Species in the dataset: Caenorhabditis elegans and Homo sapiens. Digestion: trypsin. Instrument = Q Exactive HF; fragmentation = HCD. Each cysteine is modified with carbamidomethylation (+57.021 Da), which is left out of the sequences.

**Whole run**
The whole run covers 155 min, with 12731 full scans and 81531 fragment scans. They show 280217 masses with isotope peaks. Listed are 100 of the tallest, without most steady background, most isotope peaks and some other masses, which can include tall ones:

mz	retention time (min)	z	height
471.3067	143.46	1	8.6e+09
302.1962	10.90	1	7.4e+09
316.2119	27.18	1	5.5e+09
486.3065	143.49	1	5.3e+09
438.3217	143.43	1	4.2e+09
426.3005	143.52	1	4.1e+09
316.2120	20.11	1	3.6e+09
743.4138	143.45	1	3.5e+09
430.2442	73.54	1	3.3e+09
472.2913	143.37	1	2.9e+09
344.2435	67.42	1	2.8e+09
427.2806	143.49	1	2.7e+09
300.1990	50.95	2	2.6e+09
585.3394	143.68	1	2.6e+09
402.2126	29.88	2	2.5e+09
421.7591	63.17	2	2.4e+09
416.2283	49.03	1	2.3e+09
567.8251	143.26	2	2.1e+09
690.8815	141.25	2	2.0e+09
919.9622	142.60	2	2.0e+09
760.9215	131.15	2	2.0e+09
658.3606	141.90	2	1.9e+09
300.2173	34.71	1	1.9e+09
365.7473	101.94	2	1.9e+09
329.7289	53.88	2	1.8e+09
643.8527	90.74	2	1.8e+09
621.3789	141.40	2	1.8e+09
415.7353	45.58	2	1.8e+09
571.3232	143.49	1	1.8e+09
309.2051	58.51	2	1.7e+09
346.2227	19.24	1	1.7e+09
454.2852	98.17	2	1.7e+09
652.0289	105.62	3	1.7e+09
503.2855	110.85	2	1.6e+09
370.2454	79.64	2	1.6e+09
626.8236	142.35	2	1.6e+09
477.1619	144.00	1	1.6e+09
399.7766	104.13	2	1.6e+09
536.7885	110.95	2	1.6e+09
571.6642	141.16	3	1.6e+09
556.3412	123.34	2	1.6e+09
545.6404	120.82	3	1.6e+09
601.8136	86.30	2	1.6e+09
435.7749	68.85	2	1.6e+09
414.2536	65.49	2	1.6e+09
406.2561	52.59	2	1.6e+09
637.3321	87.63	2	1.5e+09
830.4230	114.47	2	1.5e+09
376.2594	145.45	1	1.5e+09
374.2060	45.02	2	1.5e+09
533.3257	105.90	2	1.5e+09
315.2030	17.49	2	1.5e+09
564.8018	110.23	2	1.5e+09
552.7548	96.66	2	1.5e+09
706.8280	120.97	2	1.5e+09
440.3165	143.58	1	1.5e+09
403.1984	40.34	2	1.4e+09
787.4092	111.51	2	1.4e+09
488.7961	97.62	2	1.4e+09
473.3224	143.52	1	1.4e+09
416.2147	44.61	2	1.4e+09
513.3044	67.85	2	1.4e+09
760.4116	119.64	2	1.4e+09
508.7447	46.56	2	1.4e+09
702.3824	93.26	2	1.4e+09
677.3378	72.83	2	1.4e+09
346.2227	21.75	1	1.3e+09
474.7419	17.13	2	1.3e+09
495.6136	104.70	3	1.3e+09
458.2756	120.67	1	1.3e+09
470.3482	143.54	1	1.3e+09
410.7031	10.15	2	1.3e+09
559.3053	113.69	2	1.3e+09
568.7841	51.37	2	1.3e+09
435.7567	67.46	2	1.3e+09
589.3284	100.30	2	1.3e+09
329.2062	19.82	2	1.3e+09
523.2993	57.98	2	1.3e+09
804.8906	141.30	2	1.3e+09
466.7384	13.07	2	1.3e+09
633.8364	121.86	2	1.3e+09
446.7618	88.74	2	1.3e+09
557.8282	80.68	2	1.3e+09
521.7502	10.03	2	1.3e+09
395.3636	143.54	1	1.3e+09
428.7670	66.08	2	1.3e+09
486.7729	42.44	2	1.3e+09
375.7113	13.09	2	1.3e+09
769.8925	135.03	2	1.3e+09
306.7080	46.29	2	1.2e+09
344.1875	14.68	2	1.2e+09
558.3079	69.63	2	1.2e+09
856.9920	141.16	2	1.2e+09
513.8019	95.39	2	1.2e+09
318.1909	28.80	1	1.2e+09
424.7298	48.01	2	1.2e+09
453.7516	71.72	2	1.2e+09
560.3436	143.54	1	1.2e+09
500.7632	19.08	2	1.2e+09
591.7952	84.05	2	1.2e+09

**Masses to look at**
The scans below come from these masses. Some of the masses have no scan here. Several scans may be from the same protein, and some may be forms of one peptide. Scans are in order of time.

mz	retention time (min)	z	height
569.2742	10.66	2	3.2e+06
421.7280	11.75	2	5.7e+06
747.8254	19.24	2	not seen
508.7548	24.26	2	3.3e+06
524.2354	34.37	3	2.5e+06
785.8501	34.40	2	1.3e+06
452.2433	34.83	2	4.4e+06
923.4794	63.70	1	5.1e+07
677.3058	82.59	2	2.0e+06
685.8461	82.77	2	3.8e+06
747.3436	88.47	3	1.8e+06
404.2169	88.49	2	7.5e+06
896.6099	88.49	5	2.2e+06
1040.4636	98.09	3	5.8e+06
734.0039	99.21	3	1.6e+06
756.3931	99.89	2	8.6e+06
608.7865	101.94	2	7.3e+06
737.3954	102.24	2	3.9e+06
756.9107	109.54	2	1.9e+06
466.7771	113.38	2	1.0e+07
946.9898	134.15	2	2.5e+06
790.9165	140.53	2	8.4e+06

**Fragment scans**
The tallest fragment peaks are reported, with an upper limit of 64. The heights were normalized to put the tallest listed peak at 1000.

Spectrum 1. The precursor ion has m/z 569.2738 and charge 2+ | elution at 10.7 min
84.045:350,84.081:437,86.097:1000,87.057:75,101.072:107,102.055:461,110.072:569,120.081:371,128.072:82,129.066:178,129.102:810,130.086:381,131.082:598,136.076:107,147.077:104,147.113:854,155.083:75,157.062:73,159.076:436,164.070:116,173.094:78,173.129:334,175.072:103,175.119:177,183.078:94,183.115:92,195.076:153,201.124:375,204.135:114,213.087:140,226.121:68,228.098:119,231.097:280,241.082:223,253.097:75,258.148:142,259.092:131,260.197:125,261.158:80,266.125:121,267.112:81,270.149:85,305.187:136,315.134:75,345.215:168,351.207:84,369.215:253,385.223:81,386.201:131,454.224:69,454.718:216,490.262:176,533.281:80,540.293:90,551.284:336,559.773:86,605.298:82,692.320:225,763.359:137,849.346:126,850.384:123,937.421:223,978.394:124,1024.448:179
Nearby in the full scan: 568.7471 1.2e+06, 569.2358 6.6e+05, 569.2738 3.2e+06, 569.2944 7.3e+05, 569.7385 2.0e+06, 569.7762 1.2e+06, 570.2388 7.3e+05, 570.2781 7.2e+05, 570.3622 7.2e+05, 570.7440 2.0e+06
What each peak is: 147.113 is y1+ +K, 204.135 is y2+ +G, 490.262 is y5+ +GQT, 692.320 is y7+ +SD, 763.359 is y8+ +A, 850.384 is y9+ +S, 937.421 is y10+ +S, 1024.448 is y11+ +S, 201.124 is b2+ +IS, 129.102 is y1-H2O+, 130.086 is y1-NH3+, 183.115 is b2-H2O+, 270.149 is b3-H2O+, 173.129 is a2+, 84.045 is imm(Q-NH3), 84.081 is imm(K-NH3), 86.097 is imm(L/I), 101.072 is imm(Q)
Matches:
  ISSSASDGQTGK (confidence 99%)

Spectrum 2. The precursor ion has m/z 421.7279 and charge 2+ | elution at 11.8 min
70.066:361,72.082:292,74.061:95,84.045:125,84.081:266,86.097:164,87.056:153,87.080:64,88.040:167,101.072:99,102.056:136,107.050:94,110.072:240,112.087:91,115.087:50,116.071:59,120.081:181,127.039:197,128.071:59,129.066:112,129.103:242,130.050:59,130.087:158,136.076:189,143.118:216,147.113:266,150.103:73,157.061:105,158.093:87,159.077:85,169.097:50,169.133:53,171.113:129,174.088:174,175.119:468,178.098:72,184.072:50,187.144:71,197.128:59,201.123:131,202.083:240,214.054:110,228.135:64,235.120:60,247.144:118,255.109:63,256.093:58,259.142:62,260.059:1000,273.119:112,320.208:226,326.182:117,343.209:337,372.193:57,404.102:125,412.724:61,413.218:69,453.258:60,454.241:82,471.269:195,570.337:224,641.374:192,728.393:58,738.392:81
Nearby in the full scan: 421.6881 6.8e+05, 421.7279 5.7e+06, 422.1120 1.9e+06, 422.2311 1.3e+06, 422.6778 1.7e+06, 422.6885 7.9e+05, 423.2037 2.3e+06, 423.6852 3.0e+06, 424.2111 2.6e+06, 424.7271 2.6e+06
What each peak is: 175.119 is y1+ +R, 343.209 is y3+ +PA, 471.269 is y4+ +Q, 570.337 is y5+ +V, 641.374 is y6+ +A, 202.083 is b2+ +NS, 273.119 is b3+ +A, 372.193 is b4+ +V, 158.093 is y1-NH3+, 326.182 is y3-NH3+, 453.258 is y4-H2O+, 454.241 is y4-NH3+, 184.072 is b2-H2O+, 255.109 is b3-H2O+, 256.093 is b3-NH3+, 87.056 is a1+, 174.088 is a2+, 412.724 is precursor-H2O++, 413.218 is precursor-NH3++, 70.066 is imm(P), 72.082 is imm(V), 84.045 is imm(Q-NH3), 101.072 is imm(Q), 112.087 is imm(R-NH3)
Matches:
  NSAVQPAR (confidence 99%)

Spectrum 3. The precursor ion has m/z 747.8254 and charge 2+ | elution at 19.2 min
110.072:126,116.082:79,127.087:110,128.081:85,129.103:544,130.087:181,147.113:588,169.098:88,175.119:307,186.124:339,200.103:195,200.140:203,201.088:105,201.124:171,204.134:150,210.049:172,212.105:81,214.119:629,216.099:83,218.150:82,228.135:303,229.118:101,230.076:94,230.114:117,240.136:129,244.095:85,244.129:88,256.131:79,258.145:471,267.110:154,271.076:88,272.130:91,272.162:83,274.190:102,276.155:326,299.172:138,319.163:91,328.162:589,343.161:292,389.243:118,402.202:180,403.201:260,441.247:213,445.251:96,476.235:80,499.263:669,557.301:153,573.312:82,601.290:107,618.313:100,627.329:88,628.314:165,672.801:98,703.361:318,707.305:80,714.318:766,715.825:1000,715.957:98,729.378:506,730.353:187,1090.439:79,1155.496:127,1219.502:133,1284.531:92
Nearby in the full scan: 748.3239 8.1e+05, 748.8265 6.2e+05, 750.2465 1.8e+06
What each peak is: 147.113 is y1+ +K, 276.155 is y2+ +E, 476.235 is y4+ +AE, 1090.439 is b10+, 1219.502 is b11+ +E, 129.103 is y1-H2O+, 130.087 is y1-NH3+, 258.145 is y2-H2O+, 1155.496 is b11-CH4SO+, 1284.531 is b12-CH4SO+, 715.825 is precursor-CH4SO++
Matches:
  RDAAM[Oxidation]EEAEAEEK (confidence 90%)

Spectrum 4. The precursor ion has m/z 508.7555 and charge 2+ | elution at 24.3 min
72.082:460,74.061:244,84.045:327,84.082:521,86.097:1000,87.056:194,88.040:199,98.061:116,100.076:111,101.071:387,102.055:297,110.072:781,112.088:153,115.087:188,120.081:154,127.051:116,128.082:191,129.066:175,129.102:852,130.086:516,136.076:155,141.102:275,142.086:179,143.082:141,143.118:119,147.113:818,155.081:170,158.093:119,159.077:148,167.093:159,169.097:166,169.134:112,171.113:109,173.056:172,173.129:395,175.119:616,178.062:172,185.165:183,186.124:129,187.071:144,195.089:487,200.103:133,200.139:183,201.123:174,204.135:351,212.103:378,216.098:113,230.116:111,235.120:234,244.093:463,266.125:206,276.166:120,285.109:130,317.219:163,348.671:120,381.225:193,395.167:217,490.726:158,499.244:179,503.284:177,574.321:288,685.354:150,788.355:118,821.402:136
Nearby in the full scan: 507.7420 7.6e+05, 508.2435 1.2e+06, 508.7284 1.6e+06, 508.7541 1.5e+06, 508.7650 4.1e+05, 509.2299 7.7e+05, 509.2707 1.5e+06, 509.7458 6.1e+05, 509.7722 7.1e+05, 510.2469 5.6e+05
What each peak is: 147.113 is y1+ +K, 204.135 is y2+ +G, 317.219 is y3+ +L, 503.284 is y5+ +GE, 574.321 is y6+ +A, 173.056 is b2+ +GD, 244.093 is b3+ +A, 129.102 is y1-H2O+, 130.086 is y1-NH3+, 186.124 is y2-H2O+, 685.354 is y7-NH3+, 216.098 is a3+, 84.045 is imm(E-H2O), 84.082 is imm(K-NH3), 86.097 is imm(L/I), 88.040 is imm(D), 101.071 is imm(Q), 102.055 is imm(E)
Matches:
  GDAAQAGELGK (confidence 99%)

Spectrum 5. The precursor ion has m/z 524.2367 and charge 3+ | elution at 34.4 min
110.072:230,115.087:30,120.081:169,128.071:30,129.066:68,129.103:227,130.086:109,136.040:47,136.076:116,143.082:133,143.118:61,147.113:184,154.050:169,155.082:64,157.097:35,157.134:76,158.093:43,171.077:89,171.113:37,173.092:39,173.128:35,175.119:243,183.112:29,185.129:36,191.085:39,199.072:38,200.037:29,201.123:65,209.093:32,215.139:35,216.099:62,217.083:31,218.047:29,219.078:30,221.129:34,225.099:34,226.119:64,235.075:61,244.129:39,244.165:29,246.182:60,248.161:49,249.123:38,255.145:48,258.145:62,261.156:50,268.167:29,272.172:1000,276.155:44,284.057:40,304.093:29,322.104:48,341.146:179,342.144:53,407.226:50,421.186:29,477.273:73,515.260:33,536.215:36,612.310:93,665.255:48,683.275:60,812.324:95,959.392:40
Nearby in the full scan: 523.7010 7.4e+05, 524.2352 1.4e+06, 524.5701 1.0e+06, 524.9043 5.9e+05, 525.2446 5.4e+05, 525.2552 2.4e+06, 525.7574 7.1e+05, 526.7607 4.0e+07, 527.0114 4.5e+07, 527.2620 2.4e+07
What each peak is: 175.119 is y1+ +R, 272.172 is y2+ +P, 515.260 is y5+ +GAD, 612.310 is y6+ +P, 216.099 is b2+ +TN, 683.275 is b6+, 342.144 is b6++, 959.392 is b8+ +FE, 158.093 is y1-NH3+, 255.145 is y2-NH3+, 249.123 is y5-H2O++, 199.072 is b2-NH3+, 665.255 is b6-H2O+, 812.324 is b7-H2O+, 129.066 is int GA, 155.082 is int PG, 225.099 is int SH, 226.119 is int PGA, 341.146 is int PGAD, 110.072 is imm(H), 120.081 is imm(F)
Matches:
  TNQSHDFEPGADPR (confidence 90%)

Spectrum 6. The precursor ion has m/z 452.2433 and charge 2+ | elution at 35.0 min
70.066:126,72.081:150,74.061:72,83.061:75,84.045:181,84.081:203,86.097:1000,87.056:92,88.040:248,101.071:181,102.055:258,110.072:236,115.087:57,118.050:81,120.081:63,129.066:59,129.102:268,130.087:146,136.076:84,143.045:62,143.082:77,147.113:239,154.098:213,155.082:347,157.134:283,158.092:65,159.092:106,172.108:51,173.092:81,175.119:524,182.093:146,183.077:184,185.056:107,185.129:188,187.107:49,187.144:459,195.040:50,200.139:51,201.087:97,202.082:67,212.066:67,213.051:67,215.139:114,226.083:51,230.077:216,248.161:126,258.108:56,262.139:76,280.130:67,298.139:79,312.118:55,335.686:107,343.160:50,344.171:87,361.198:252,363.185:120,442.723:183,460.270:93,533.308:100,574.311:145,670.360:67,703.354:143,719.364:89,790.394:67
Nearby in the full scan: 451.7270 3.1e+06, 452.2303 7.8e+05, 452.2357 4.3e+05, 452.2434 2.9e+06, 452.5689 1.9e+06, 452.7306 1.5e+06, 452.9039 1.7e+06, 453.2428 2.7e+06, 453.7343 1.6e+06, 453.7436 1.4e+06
What each peak is: 147.113 is y1+ +K, 262.139 is y2+ +D, 363.185 is y3+ +T, 719.364 is y7+, 790.394 is y8+ +A, 185.129 is b2+ +LA, 129.102 is y1-H2O+, 130.087 is y1-NH3+, 157.134 is a2+, 258.108 is int AAD, 72.081 is imm(V), 74.061 is imm(T), 84.081 is imm(K-NH3), 86.097 is imm(L/I), 88.040 is imm(D)
Matches:
  LAAADVTDK (confidence 99%)

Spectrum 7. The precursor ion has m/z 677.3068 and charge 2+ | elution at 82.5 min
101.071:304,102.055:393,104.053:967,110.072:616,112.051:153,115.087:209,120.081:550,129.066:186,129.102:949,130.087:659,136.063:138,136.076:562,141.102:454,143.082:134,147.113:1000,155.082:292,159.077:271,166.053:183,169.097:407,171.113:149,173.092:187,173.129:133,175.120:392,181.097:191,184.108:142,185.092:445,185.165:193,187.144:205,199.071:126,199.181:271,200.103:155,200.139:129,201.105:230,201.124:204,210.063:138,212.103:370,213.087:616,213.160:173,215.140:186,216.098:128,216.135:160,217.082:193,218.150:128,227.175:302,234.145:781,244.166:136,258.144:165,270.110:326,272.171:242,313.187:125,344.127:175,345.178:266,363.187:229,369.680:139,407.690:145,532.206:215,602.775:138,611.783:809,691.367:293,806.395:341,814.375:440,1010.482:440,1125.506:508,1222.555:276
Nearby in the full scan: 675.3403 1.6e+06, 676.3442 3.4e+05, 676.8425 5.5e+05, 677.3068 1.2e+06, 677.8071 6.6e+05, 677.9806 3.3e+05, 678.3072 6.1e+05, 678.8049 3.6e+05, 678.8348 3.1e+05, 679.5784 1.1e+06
What each peak is: 147.113 is y1+ +K, 234.145 is y2+ +S, 363.187 is y3+ +E, 691.367 is y6+ +TNI, 806.395 is y7+ +D, 1010.482 is y9+ +GF, 1125.506 is y10+ +D, 1222.555 is y11+ +P, 611.783 is y11++, 344.127 is b3+ +MPD, 129.102 is y1-H2O+, 130.087 is y1-NH3+, 216.135 is y2-H2O+, 345.178 is y3-H2O+, 602.775 is y11-H2O++, 201.105 is a2+, 270.110 is int PDG, 532.206 is int PDGFD, 102.055 is imm(E), 104.053 is imm(M), 120.081 is imm(F)
Matches:
  MPDGFDTNIESK (confidence 99%)

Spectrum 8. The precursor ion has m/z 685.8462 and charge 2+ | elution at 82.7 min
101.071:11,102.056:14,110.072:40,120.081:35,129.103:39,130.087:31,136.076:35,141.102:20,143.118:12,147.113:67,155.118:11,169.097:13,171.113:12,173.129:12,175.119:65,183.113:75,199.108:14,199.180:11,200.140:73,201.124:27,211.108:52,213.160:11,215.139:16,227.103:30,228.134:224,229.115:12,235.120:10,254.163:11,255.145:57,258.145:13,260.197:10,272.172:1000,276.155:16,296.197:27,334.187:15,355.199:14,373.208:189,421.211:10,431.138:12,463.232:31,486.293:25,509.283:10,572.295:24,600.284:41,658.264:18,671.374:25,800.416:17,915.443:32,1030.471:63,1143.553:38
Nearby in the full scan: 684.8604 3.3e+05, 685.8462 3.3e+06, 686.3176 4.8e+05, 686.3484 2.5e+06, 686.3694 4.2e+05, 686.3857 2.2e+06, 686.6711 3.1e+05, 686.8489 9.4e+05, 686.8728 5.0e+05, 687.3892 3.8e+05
What each peak is: 147.113 is y1+ +K, 276.155 is y2+ +E, 373.208 is y3+ +P, 486.293 is y4+ +L, 671.374 is y6+ +AN, 800.416 is y7+ +E, 915.443 is y8+ +D, 1030.471 is y9+ +D, 1143.553 is y10+ +I, 228.134 is b2+ +LN, 129.103 is y1-H2O+, 130.087 is y1-NH3+, 258.145 is y2-H2O+, 355.199 is y3-H2O+, 211.108 is b2-NH3+, 200.140 is a2+, 431.138 is int DDEA, 102.056 is imm(E)
Matches:
  LNIDDEANLPEK (confidence 99%)

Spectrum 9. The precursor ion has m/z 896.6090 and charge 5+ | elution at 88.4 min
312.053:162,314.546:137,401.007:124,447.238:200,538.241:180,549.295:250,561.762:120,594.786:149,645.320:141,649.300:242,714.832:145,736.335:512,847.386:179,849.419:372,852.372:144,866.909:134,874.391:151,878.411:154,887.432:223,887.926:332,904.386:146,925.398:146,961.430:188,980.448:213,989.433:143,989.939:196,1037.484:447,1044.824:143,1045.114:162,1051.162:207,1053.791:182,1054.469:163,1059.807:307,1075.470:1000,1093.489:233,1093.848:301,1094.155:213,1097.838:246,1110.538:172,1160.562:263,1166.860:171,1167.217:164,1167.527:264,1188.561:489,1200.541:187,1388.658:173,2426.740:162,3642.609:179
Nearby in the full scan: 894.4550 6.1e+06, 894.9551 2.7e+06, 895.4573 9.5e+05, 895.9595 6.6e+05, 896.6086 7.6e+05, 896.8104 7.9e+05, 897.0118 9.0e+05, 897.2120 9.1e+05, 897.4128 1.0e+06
What each peak is: 447.238 is y3+ +HYK, 649.300 is y5+ +SD, 736.335 is y6+ +S, 849.419 is y7+ +I, 980.448 is y8+ +M, 1037.484 is y9+ +G, 1200.541 is y10+ +Y, 1059.807 is y28+++, 961.430 is b9+, 1075.470 is b10+ +N, 538.241 is b10++, 1188.561 is b11+ +I, 594.786 is b11++, 1388.658 is b13+ +IS, 1093.489 is b30+++, 1166.860 is b32+++ +YG, 1160.562 is a11+
Matches:
  TTTVRDDDGNIISQSQTISHGNPHETDTEQYGMISSDHYK as its M+1 isotope (confidence 65%)
  TTTVRDDDGNIISQSQ[Deamidated]TISHGNPHETDTEQYGMISSDHYK (confidence 10%)
  TTTVRDDDGNIISQ[Deamidated]SQTISHGNPHETDTEQYGMISSDHYK (confidence 5%)
  TTTVRDDDGNIISQSQTISHGN[Deamidated]PHETDTEQYGMISSDHYK (confidence 5%)
Either deamidation, or the instrument picked a heavier isotope.

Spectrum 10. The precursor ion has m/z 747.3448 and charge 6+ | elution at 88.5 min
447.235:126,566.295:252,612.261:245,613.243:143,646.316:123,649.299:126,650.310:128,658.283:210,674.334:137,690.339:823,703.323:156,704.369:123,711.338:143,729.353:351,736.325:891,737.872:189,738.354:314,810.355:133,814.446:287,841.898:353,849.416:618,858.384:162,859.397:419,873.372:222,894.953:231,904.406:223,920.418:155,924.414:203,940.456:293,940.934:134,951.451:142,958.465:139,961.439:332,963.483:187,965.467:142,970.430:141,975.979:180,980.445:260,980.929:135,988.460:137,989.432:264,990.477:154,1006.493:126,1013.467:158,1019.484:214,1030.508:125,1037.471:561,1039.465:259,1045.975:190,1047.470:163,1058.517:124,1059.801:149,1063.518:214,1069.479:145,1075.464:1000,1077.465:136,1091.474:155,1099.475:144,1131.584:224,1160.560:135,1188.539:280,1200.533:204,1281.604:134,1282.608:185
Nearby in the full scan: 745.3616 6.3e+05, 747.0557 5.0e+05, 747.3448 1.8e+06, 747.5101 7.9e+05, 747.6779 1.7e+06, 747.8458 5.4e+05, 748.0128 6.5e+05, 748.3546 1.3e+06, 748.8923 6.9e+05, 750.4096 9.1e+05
What each peak is: 447.235 is y3+ +HYK, 649.299 is y5+ +SD, 736.325 is y6+ +S, 849.416 is y7+ +I, 980.445 is y8+ +M, 1037.471 is y9+ +G, 1200.533 is y10+ +Y, 1069.479 is y18++, 1059.801 is y28+++, 674.334 is b6+, 904.406 is b8+ +DD, 961.439 is b9+ +G, 1075.464 is b10+ +N, 1188.539 is b11+ +I, 1047.470 is a10+, 1160.560 is a11+
Matches:
  TTTVRDDDGNIISQSQTISHGNPHETDTEQYGMISSDHYK as its M+1 isotope (confidence 85%)

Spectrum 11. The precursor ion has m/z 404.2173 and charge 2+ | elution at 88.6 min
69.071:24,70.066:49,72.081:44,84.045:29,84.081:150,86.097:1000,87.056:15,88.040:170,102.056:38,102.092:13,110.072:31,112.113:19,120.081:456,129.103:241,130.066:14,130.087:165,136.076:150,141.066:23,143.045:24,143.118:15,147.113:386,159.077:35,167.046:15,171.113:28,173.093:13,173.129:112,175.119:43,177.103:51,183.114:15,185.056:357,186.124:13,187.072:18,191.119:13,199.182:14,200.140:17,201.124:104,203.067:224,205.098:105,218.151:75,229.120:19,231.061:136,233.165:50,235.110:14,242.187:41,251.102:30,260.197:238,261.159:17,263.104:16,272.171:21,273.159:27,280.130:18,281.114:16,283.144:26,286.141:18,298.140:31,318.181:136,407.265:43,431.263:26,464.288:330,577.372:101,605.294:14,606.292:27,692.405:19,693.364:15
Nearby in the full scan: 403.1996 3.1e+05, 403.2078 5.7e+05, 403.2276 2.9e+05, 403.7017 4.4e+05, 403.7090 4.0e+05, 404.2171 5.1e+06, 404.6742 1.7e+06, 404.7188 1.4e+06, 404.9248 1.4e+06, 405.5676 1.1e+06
What each peak is: 147.113 is y1+ +K, 260.197 is y2+ +L, 407.265 is y3+ +F, 464.288 is y4+ +G, 577.372 is y5+ +I, 692.405 is y6+ +D, 231.061 is b2+ +DD, 129.103 is y1-H2O+, 130.087 is y1-NH3+, 242.187 is y2-H2O+, 88.040 is a1+, 203.067 is a2+, 143.118 is int IG-CO, 171.113 is int IG, 177.103 is int GF-CO, 201.124 is int DI-CO, 205.098 is int GF, 229.120 is int DI, 233.165 is int FL-CO, 261.159 is int FL, 286.141 is int DIG, 318.181 is int IGF, 431.263 is int IGFL, 84.081 is imm(K-NH3), 86.097 is imm(L/I), 120.081 is imm(F)
Matches:
  DDIGFLK (confidence 99%)

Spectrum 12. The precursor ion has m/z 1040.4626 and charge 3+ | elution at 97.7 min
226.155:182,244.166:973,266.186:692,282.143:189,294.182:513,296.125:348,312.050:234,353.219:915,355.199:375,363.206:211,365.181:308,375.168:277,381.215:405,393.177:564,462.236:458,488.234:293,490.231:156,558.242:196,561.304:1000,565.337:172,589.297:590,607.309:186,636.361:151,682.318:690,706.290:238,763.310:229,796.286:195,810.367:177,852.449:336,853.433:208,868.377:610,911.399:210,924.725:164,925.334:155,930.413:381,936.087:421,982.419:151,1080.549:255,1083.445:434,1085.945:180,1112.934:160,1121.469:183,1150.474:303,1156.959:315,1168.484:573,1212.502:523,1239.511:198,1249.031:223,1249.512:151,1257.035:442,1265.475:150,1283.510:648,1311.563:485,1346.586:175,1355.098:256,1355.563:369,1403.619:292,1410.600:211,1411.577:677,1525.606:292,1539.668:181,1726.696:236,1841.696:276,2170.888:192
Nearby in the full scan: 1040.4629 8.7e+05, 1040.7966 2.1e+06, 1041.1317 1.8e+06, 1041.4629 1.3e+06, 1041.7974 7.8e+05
What each peak is: 244.166 is y2+ +PK, 488.234 is y4+ +DE, 682.318 is y6+ +GH, 868.377 is y8+ +GE, 982.419 is y9+ +N, 1168.484 is y11+ +EG, 1283.510 is y12+ +D, 1411.577 is y14+ +GA, 706.290 is y14++, 1525.606 is y15+ +N, 763.310 is y15++, 1726.696 is y17+ +SN, 1841.696 is y18+ +D, 2170.888 is y21+ +TDL, 1085.945 is y21++, 1121.469 is y22++ +A, 1257.035 is y25++ +SLA, 1355.098 is y27++ +PV, 1403.619 is y28++ +P, 936.087 is y28+++, 607.309 is b6+, 226.155 is y2-H2O+, 355.199 is y3-H2O+, 1150.474 is y11-H2O+, 1112.934 is y22-NH3++, 1346.586 is y27-NH3++, 296.125 is b3-H2O+, 393.177 is b4-H2O+, 490.231 is b5-H2O+, 589.297 is b6-H2O+, 282.143 is int PSP, 294.182 is int PPV, 381.215 is int SPPV, 565.337 is int PPVSLA
Matches:
  EPSPPVSLAATDLDSNNGADEGNGEGHDEPK (confidence 99%)

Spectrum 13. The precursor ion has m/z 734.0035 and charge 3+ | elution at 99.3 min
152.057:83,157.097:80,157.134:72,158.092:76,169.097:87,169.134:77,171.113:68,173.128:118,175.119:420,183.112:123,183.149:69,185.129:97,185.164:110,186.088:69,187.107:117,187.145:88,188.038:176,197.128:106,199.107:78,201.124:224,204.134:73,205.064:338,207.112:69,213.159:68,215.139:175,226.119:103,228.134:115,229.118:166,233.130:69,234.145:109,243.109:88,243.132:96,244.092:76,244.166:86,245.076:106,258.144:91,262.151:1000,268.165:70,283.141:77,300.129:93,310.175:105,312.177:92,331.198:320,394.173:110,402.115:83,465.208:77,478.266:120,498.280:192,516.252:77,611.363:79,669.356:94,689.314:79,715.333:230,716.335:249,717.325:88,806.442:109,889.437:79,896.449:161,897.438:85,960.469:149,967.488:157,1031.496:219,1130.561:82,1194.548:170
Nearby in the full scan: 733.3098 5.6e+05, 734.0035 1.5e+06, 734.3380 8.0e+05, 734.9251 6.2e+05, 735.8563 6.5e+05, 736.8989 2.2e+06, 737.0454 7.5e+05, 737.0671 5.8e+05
What each peak is: 175.119 is y1+ +R, 312.177 is y2+ +H, 498.280 is y4+ +SV, 611.363 is y5+ +I, 1031.496 is y9+, 516.252 is y9++, 205.064 is b2+ +GM[Oxidation], 158.092 is y1-NH3+, 1130.561 is y10-CH4SO+, 300.129 is int NNA
Matches:
  GM[Oxidation]LNNAFNQYASDM[Oxidation]ISVHR (confidence 90%)

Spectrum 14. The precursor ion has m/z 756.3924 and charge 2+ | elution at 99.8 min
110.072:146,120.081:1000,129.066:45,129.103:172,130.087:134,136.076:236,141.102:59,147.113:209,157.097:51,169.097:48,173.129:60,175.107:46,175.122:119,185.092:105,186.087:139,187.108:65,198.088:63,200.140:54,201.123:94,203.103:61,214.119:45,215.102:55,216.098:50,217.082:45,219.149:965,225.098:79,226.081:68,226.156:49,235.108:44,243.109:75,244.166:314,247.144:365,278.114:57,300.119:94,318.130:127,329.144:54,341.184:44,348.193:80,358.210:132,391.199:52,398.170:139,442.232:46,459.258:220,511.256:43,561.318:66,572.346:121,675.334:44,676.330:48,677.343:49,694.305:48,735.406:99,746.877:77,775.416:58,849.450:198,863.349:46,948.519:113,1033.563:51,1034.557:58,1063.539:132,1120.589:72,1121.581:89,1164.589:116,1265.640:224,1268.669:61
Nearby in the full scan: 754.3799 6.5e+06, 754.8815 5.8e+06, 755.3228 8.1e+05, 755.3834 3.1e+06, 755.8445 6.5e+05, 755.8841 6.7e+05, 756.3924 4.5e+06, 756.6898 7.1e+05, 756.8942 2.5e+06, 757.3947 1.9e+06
What each peak is: 147.113 is y1+ +K, 244.166 is y2+ +P, 358.210 is y3+ +N, 459.258 is y4+ +T, 572.346 is y5+ +I, 735.406 is y6+ +Y, 849.450 is y7+ +N, 948.519 is y8+ +V, 1063.539 is y9+ +D, 1164.589 is y10+ +T, 1265.640 is y11+ +T, 247.144 is b2+ +FV, 348.193 is b3+ +T, 129.103 is y1-H2O+, 130.087 is y1-NH3+, 226.156 is y2-H2O+, 341.184 is y3-NH3+, 442.232 is y4-NH3+, 219.149 is a2+, 173.129 is int VT-CO, 175.107 is int TT-CO, 185.092 is int TT-H2O, 187.108 is int DV-CO, 198.088 is int TN-H2O, 201.123 is int VT, 203.103 is int TT, 214.119 is int VN, 215.102 is int DV, 216.098 is int TN, 217.082 is int TD, 278.114 is int NY, 300.119 is int TTD-H2O, 318.130 is int TTD, 329.144 is int DVN, 391.199 is int NYI, 120.081 is imm(F), 136.076 is imm(Y)
Matches:
  FVTTDVNYITNPK (confidence 99%)

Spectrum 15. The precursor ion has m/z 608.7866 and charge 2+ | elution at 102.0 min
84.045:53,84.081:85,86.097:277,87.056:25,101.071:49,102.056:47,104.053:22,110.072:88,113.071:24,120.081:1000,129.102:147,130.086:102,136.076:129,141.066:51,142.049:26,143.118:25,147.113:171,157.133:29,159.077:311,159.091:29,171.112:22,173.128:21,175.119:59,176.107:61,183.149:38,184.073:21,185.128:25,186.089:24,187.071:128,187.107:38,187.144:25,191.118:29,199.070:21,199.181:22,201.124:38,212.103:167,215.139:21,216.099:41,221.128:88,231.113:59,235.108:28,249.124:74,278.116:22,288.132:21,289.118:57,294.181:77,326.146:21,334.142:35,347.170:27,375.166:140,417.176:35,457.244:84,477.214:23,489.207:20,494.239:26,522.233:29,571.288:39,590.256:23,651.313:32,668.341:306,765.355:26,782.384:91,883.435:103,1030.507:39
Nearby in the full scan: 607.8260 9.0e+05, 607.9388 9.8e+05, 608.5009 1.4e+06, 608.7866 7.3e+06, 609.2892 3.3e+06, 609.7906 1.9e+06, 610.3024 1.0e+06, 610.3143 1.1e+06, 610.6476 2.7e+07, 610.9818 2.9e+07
What each peak is: 147.113 is y1+ +K, 294.181 is y2+ +F, 457.244 is y3+ +Y, 571.288 is y4+ +N, 668.341 is y5+ +P, 782.384 is y6+ +N, 883.435 is y7+ +T, 1030.507 is y8+ +F, 187.071 is b2+ +N[Deamidated]A, 334.142 is b3+ +F, 129.102 is y1-H2O+, 130.086 is y1-NH3+, 651.313 is y5-NH3+, 765.355 is y6-NH3+, 417.176 is b4-H2O+, 159.077 is a2+, 212.103 is int NP, 216.099 is int TN, 221.128 is int FT-CO, 231.113 is int FT-H2O, 249.124 is int FT, 278.116 is int NY, 326.146 is int NPN, 375.166 is int PNY, 489.207 is int NPNY, 522.233 is int PNYF, 84.081 is imm(K-NH3), 87.056 is imm(N), 120.081 is imm(F), 136.076 is imm(Y)
Matches:
  N[Deamidated]AFTNPNYFK (confidence 98%)

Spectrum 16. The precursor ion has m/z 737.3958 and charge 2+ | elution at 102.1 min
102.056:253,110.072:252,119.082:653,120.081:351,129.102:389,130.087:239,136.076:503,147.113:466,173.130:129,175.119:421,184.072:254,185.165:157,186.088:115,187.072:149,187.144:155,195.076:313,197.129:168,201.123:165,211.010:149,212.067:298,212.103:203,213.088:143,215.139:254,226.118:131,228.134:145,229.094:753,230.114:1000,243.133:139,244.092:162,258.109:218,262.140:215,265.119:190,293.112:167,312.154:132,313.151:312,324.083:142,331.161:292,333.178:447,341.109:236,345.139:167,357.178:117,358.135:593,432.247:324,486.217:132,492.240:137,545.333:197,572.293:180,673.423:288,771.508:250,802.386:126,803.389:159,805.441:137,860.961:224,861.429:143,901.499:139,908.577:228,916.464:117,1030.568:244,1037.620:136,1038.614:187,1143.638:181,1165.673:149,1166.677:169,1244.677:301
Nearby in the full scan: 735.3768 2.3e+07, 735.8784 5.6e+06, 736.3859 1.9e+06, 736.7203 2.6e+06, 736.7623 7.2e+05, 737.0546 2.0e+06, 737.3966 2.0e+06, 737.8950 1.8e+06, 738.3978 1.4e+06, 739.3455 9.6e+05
What each peak is: 147.113 is y1+ +K, 262.140 is y2+ +D, 333.178 is y3+ +A, 432.247 is y4+ +V, 545.333 is y5+ +L, 901.499 is y8+ +ENL, 1143.638 is y10+ +LE, 1244.677 is y11+ +T, 230.114 is b2+ +TQ, 331.161 is b3+ +T, 129.102 is y1-H2O+, 130.087 is y1-NH3+, 212.103 is b2-H2O+, 213.088 is b2-NH3+, 313.151 is b3-H2O+, 357.178 is int ENL, 486.217 is int LEEN, 102.056 is imm(E)
Matches:
  TQTLEENLLVADK (confidence 99%)

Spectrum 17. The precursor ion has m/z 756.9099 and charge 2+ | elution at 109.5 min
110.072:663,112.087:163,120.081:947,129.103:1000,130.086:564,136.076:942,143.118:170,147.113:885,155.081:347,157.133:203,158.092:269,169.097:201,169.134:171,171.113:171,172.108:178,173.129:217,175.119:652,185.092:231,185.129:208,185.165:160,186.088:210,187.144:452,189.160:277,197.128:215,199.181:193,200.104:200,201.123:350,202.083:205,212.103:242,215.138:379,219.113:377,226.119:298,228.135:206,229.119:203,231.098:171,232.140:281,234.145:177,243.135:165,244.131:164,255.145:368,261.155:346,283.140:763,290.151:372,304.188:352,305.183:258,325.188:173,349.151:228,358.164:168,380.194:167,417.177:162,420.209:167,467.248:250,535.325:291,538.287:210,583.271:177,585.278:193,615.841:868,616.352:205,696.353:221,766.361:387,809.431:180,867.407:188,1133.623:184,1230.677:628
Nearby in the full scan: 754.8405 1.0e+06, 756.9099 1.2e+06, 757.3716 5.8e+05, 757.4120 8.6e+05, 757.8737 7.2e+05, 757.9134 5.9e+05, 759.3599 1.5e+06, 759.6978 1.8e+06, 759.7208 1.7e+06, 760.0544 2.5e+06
What each peak is: 147.113 is y1+ +K, 261.155 is y2+ +N, 202.083 is b2+ +NS, 349.151 is b3+ +F, 585.278 is b5+ +VH, 129.103 is y1-H2O+, 130.086 is y1-NH3+, 244.131 is y2-NH3+, 110.072 is imm(H), 120.081 is imm(F)
Matches:
  NSFVHLAQIELNK (confidence 90%)

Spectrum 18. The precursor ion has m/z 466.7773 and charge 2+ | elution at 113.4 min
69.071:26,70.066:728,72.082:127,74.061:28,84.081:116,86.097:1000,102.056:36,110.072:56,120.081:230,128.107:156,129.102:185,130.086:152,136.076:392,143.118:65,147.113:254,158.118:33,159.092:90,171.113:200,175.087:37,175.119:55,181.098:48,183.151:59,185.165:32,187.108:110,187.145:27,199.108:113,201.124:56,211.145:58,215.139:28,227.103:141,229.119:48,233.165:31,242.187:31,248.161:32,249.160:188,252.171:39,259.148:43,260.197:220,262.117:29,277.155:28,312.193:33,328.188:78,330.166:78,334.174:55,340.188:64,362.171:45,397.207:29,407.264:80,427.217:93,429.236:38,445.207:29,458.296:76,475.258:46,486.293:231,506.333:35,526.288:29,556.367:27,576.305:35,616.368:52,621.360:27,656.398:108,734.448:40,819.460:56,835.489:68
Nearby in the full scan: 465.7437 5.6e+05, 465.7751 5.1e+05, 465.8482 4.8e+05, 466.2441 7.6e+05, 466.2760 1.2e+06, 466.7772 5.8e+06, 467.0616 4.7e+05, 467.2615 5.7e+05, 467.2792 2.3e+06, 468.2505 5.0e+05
What each peak is: 147.113 is y1+ +K, 260.197 is y2+ +I, 407.264 is y3+ +F, 506.333 is y4+ +V, 621.360 is y5+ +D, 734.448 is y6+ +L, 835.489 is y7+ +T, 199.108 is b2+ +PT, 312.193 is b3+ +L, 427.217 is b4+ +D, 526.288 is b5+ +V, 129.102 is y1-H2O+, 130.086 is y1-NH3+, 242.187 is y2-H2O+, 181.098 is b2-H2O+, 171.113 is a2+, 187.145 is int TL-CO, 201.124 is int LD-CO, 215.139 is int TL, 229.119 is int LD, 328.188 is int LDV, 330.166 is int TLD, 362.171 is int DVF, 429.236 is int TLDV, 475.258 is int LDVF, 70.066 is imm(P), 72.082 is imm(V), 74.061 is imm(T), 84.081 is imm(K-NH3), 86.097 is imm(L/I), 120.081 is imm(F)
Matches:
  PTLDVFIK (confidence 99%)

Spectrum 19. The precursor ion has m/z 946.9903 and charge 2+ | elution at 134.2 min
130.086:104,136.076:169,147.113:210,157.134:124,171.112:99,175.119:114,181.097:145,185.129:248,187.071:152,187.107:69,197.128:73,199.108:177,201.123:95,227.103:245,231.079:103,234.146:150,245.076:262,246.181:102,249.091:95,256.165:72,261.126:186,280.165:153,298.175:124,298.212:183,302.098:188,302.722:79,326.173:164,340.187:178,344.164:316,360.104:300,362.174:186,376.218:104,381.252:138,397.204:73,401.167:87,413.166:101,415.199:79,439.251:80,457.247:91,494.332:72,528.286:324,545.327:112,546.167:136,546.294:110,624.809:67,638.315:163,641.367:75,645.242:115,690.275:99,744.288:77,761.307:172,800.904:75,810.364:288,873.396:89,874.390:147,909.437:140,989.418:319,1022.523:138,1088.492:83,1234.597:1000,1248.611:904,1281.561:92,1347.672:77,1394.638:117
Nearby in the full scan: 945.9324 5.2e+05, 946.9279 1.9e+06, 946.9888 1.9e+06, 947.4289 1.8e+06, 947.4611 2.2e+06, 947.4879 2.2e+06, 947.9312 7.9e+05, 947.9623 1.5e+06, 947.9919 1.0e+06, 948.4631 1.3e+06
What each peak is: 147.113 is y1+ +K, 246.181 is y2+ +V, 545.327 is y5+ +AID, 1234.597 is y11+, 1347.672 is y12+ +I, 185.129 is b2+ +AL, 298.212 is b3+ +L, 546.294 is b5+ +M[Oxidation]T, 130.086 is y1-NH3+, 381.252 is b4-CH4SO+, 528.286 is b5-H2O+, 641.367 is b6-H2O+, 157.134 is a2+, 344.164 is int LM[Oxidation]T-H2O, 362.174 is int LM[Oxidation]T, 413.166 is int PGEE, 690.275 is int PGEENY, 136.076 is imm(Y)
Matches:
  ALLM[Oxidation]TIPGEENYAIDVK (confidence 90%)

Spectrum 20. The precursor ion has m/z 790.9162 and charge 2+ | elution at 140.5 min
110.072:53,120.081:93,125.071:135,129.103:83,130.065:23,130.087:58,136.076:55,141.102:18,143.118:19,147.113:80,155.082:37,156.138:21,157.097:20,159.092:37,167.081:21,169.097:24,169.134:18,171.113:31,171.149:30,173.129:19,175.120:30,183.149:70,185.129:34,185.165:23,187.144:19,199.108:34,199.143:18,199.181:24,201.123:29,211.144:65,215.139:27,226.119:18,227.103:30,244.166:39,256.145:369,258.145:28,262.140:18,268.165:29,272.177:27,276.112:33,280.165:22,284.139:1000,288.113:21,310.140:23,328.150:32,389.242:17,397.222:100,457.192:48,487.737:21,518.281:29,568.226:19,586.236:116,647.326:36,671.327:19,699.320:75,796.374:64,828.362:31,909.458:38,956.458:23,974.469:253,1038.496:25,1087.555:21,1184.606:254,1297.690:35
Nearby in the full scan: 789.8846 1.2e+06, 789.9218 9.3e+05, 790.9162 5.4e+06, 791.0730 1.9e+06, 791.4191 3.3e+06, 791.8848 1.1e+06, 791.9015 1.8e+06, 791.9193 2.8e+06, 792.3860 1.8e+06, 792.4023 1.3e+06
What each peak is: 147.113 is y1+ +K, 389.242 is y3+ +IE, 518.281 is y4+ +E, 647.326 is y5+ +E, 974.469 is y8+ +PTE, 487.737 is y8++, 1087.555 is y9+ +I, 1184.606 is y10+ +P, 1297.690 is y11+ +I, 284.139 is b2+ +PW, 397.222 is b3+ +I, 129.103 is y1-H2O+, 130.087 is y1-NH3+, 258.145 is y2-H2O+, 956.458 is y8-H2O+, 256.145 is a2+, 171.113 is int PT-CO, 183.149 is int IP-CO, 199.108 is int PT, 211.144 is int IP, 310.140 is int PTE-H2O, 328.150 is int PTE, 457.192 is int PTEE, 586.236 is int PTEEE, 699.320 is int PTEEEI, 159.092 is imm(W)
Matches:
  PWIPIPTEEEIEK (confidence 99%)

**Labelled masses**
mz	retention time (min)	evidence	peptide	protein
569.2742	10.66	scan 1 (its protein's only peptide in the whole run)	ISSSASDGQTGK	F44B9.5 (rests on one peptide)
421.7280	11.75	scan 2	NSAVQPAR	gly-5
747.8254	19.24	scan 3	RDAAM[Oxidation]EEAEAEEK	cdc-37
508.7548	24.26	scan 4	GDAAQAGELGK	gly-5
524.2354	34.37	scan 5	TNQSHDFEPGADPR	mup-4
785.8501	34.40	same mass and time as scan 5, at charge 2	TNQSHDFEPGADPR	mup-4
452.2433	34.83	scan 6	LAAADVTDK	cdc-37
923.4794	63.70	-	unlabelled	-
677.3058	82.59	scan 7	MPDGFDTNIESK	zyg-9
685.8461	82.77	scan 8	LNIDDEANLPEK	mrpl-1
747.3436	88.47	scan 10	TTTVRDDDGNIISQSQTISHGNPHETDTEQYGMISSDHYK as its M+1 isotope	mup-4
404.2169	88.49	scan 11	DDIGFLK	pcp-5
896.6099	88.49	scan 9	TTTVRDDDGNIISQSQTISHGNPHETDTEQYGMISSDHYK as its M+1 isotope (uncertain)	mup-4
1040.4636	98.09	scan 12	EPSPPVSLAATDLDSNNGADEGNGEGHDEPK	ANK_REP_REGION domain-containing protein (Q22015)
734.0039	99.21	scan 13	GM[Oxidation]LNNAFNQYASDM[Oxidation]ISVHR	gly-5
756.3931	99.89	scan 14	FVTTDVNYITNPK	mup-4
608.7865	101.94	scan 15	N[Deamidated]AFTNPNYFK	ucr-11
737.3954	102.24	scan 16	TQTLEENLLVADK	let-502
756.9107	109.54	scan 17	NSFVHLAQIELNK	lron-8
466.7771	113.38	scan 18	PTLDVFIK	mrpl-1
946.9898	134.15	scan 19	ALLM[Oxidation]TIPGEENYAIDVK	mrpl-1
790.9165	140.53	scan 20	PWIPIPTEEEIEK	mrpl-1

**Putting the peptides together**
- Scans 2, 4 and 13: 3 peptides of Polypeptide N-acetylgalactosaminyltransferase 5 (gly-5, Q95ZJ1). These scans cover residues 107-117, 137-155 and 494-501 of its 626 residues.
- Scans 3 and 6: 2 peptides of Probable Hsp90 co-chaperone cdc37 (cdc-37, O02108). These scans cover residues 69-77 and 272-284 of its 370 residues.
- Scans 5, 9, 10 and 14: 3 peptides of Transmembrane matrix receptor MUP-4 (mup-4, Q21281). These scans cover residues 1378-1390, 1968-2007 and 2069-2082 of its 2104 residues.
- Scans 8, 18, 19 and 20: 4 peptides of 39S ribosomal protein L1, mitochondrial (mrpl-1, Q7KPW7). These scans cover residues 85-104 and 318-347 of its 377 residues.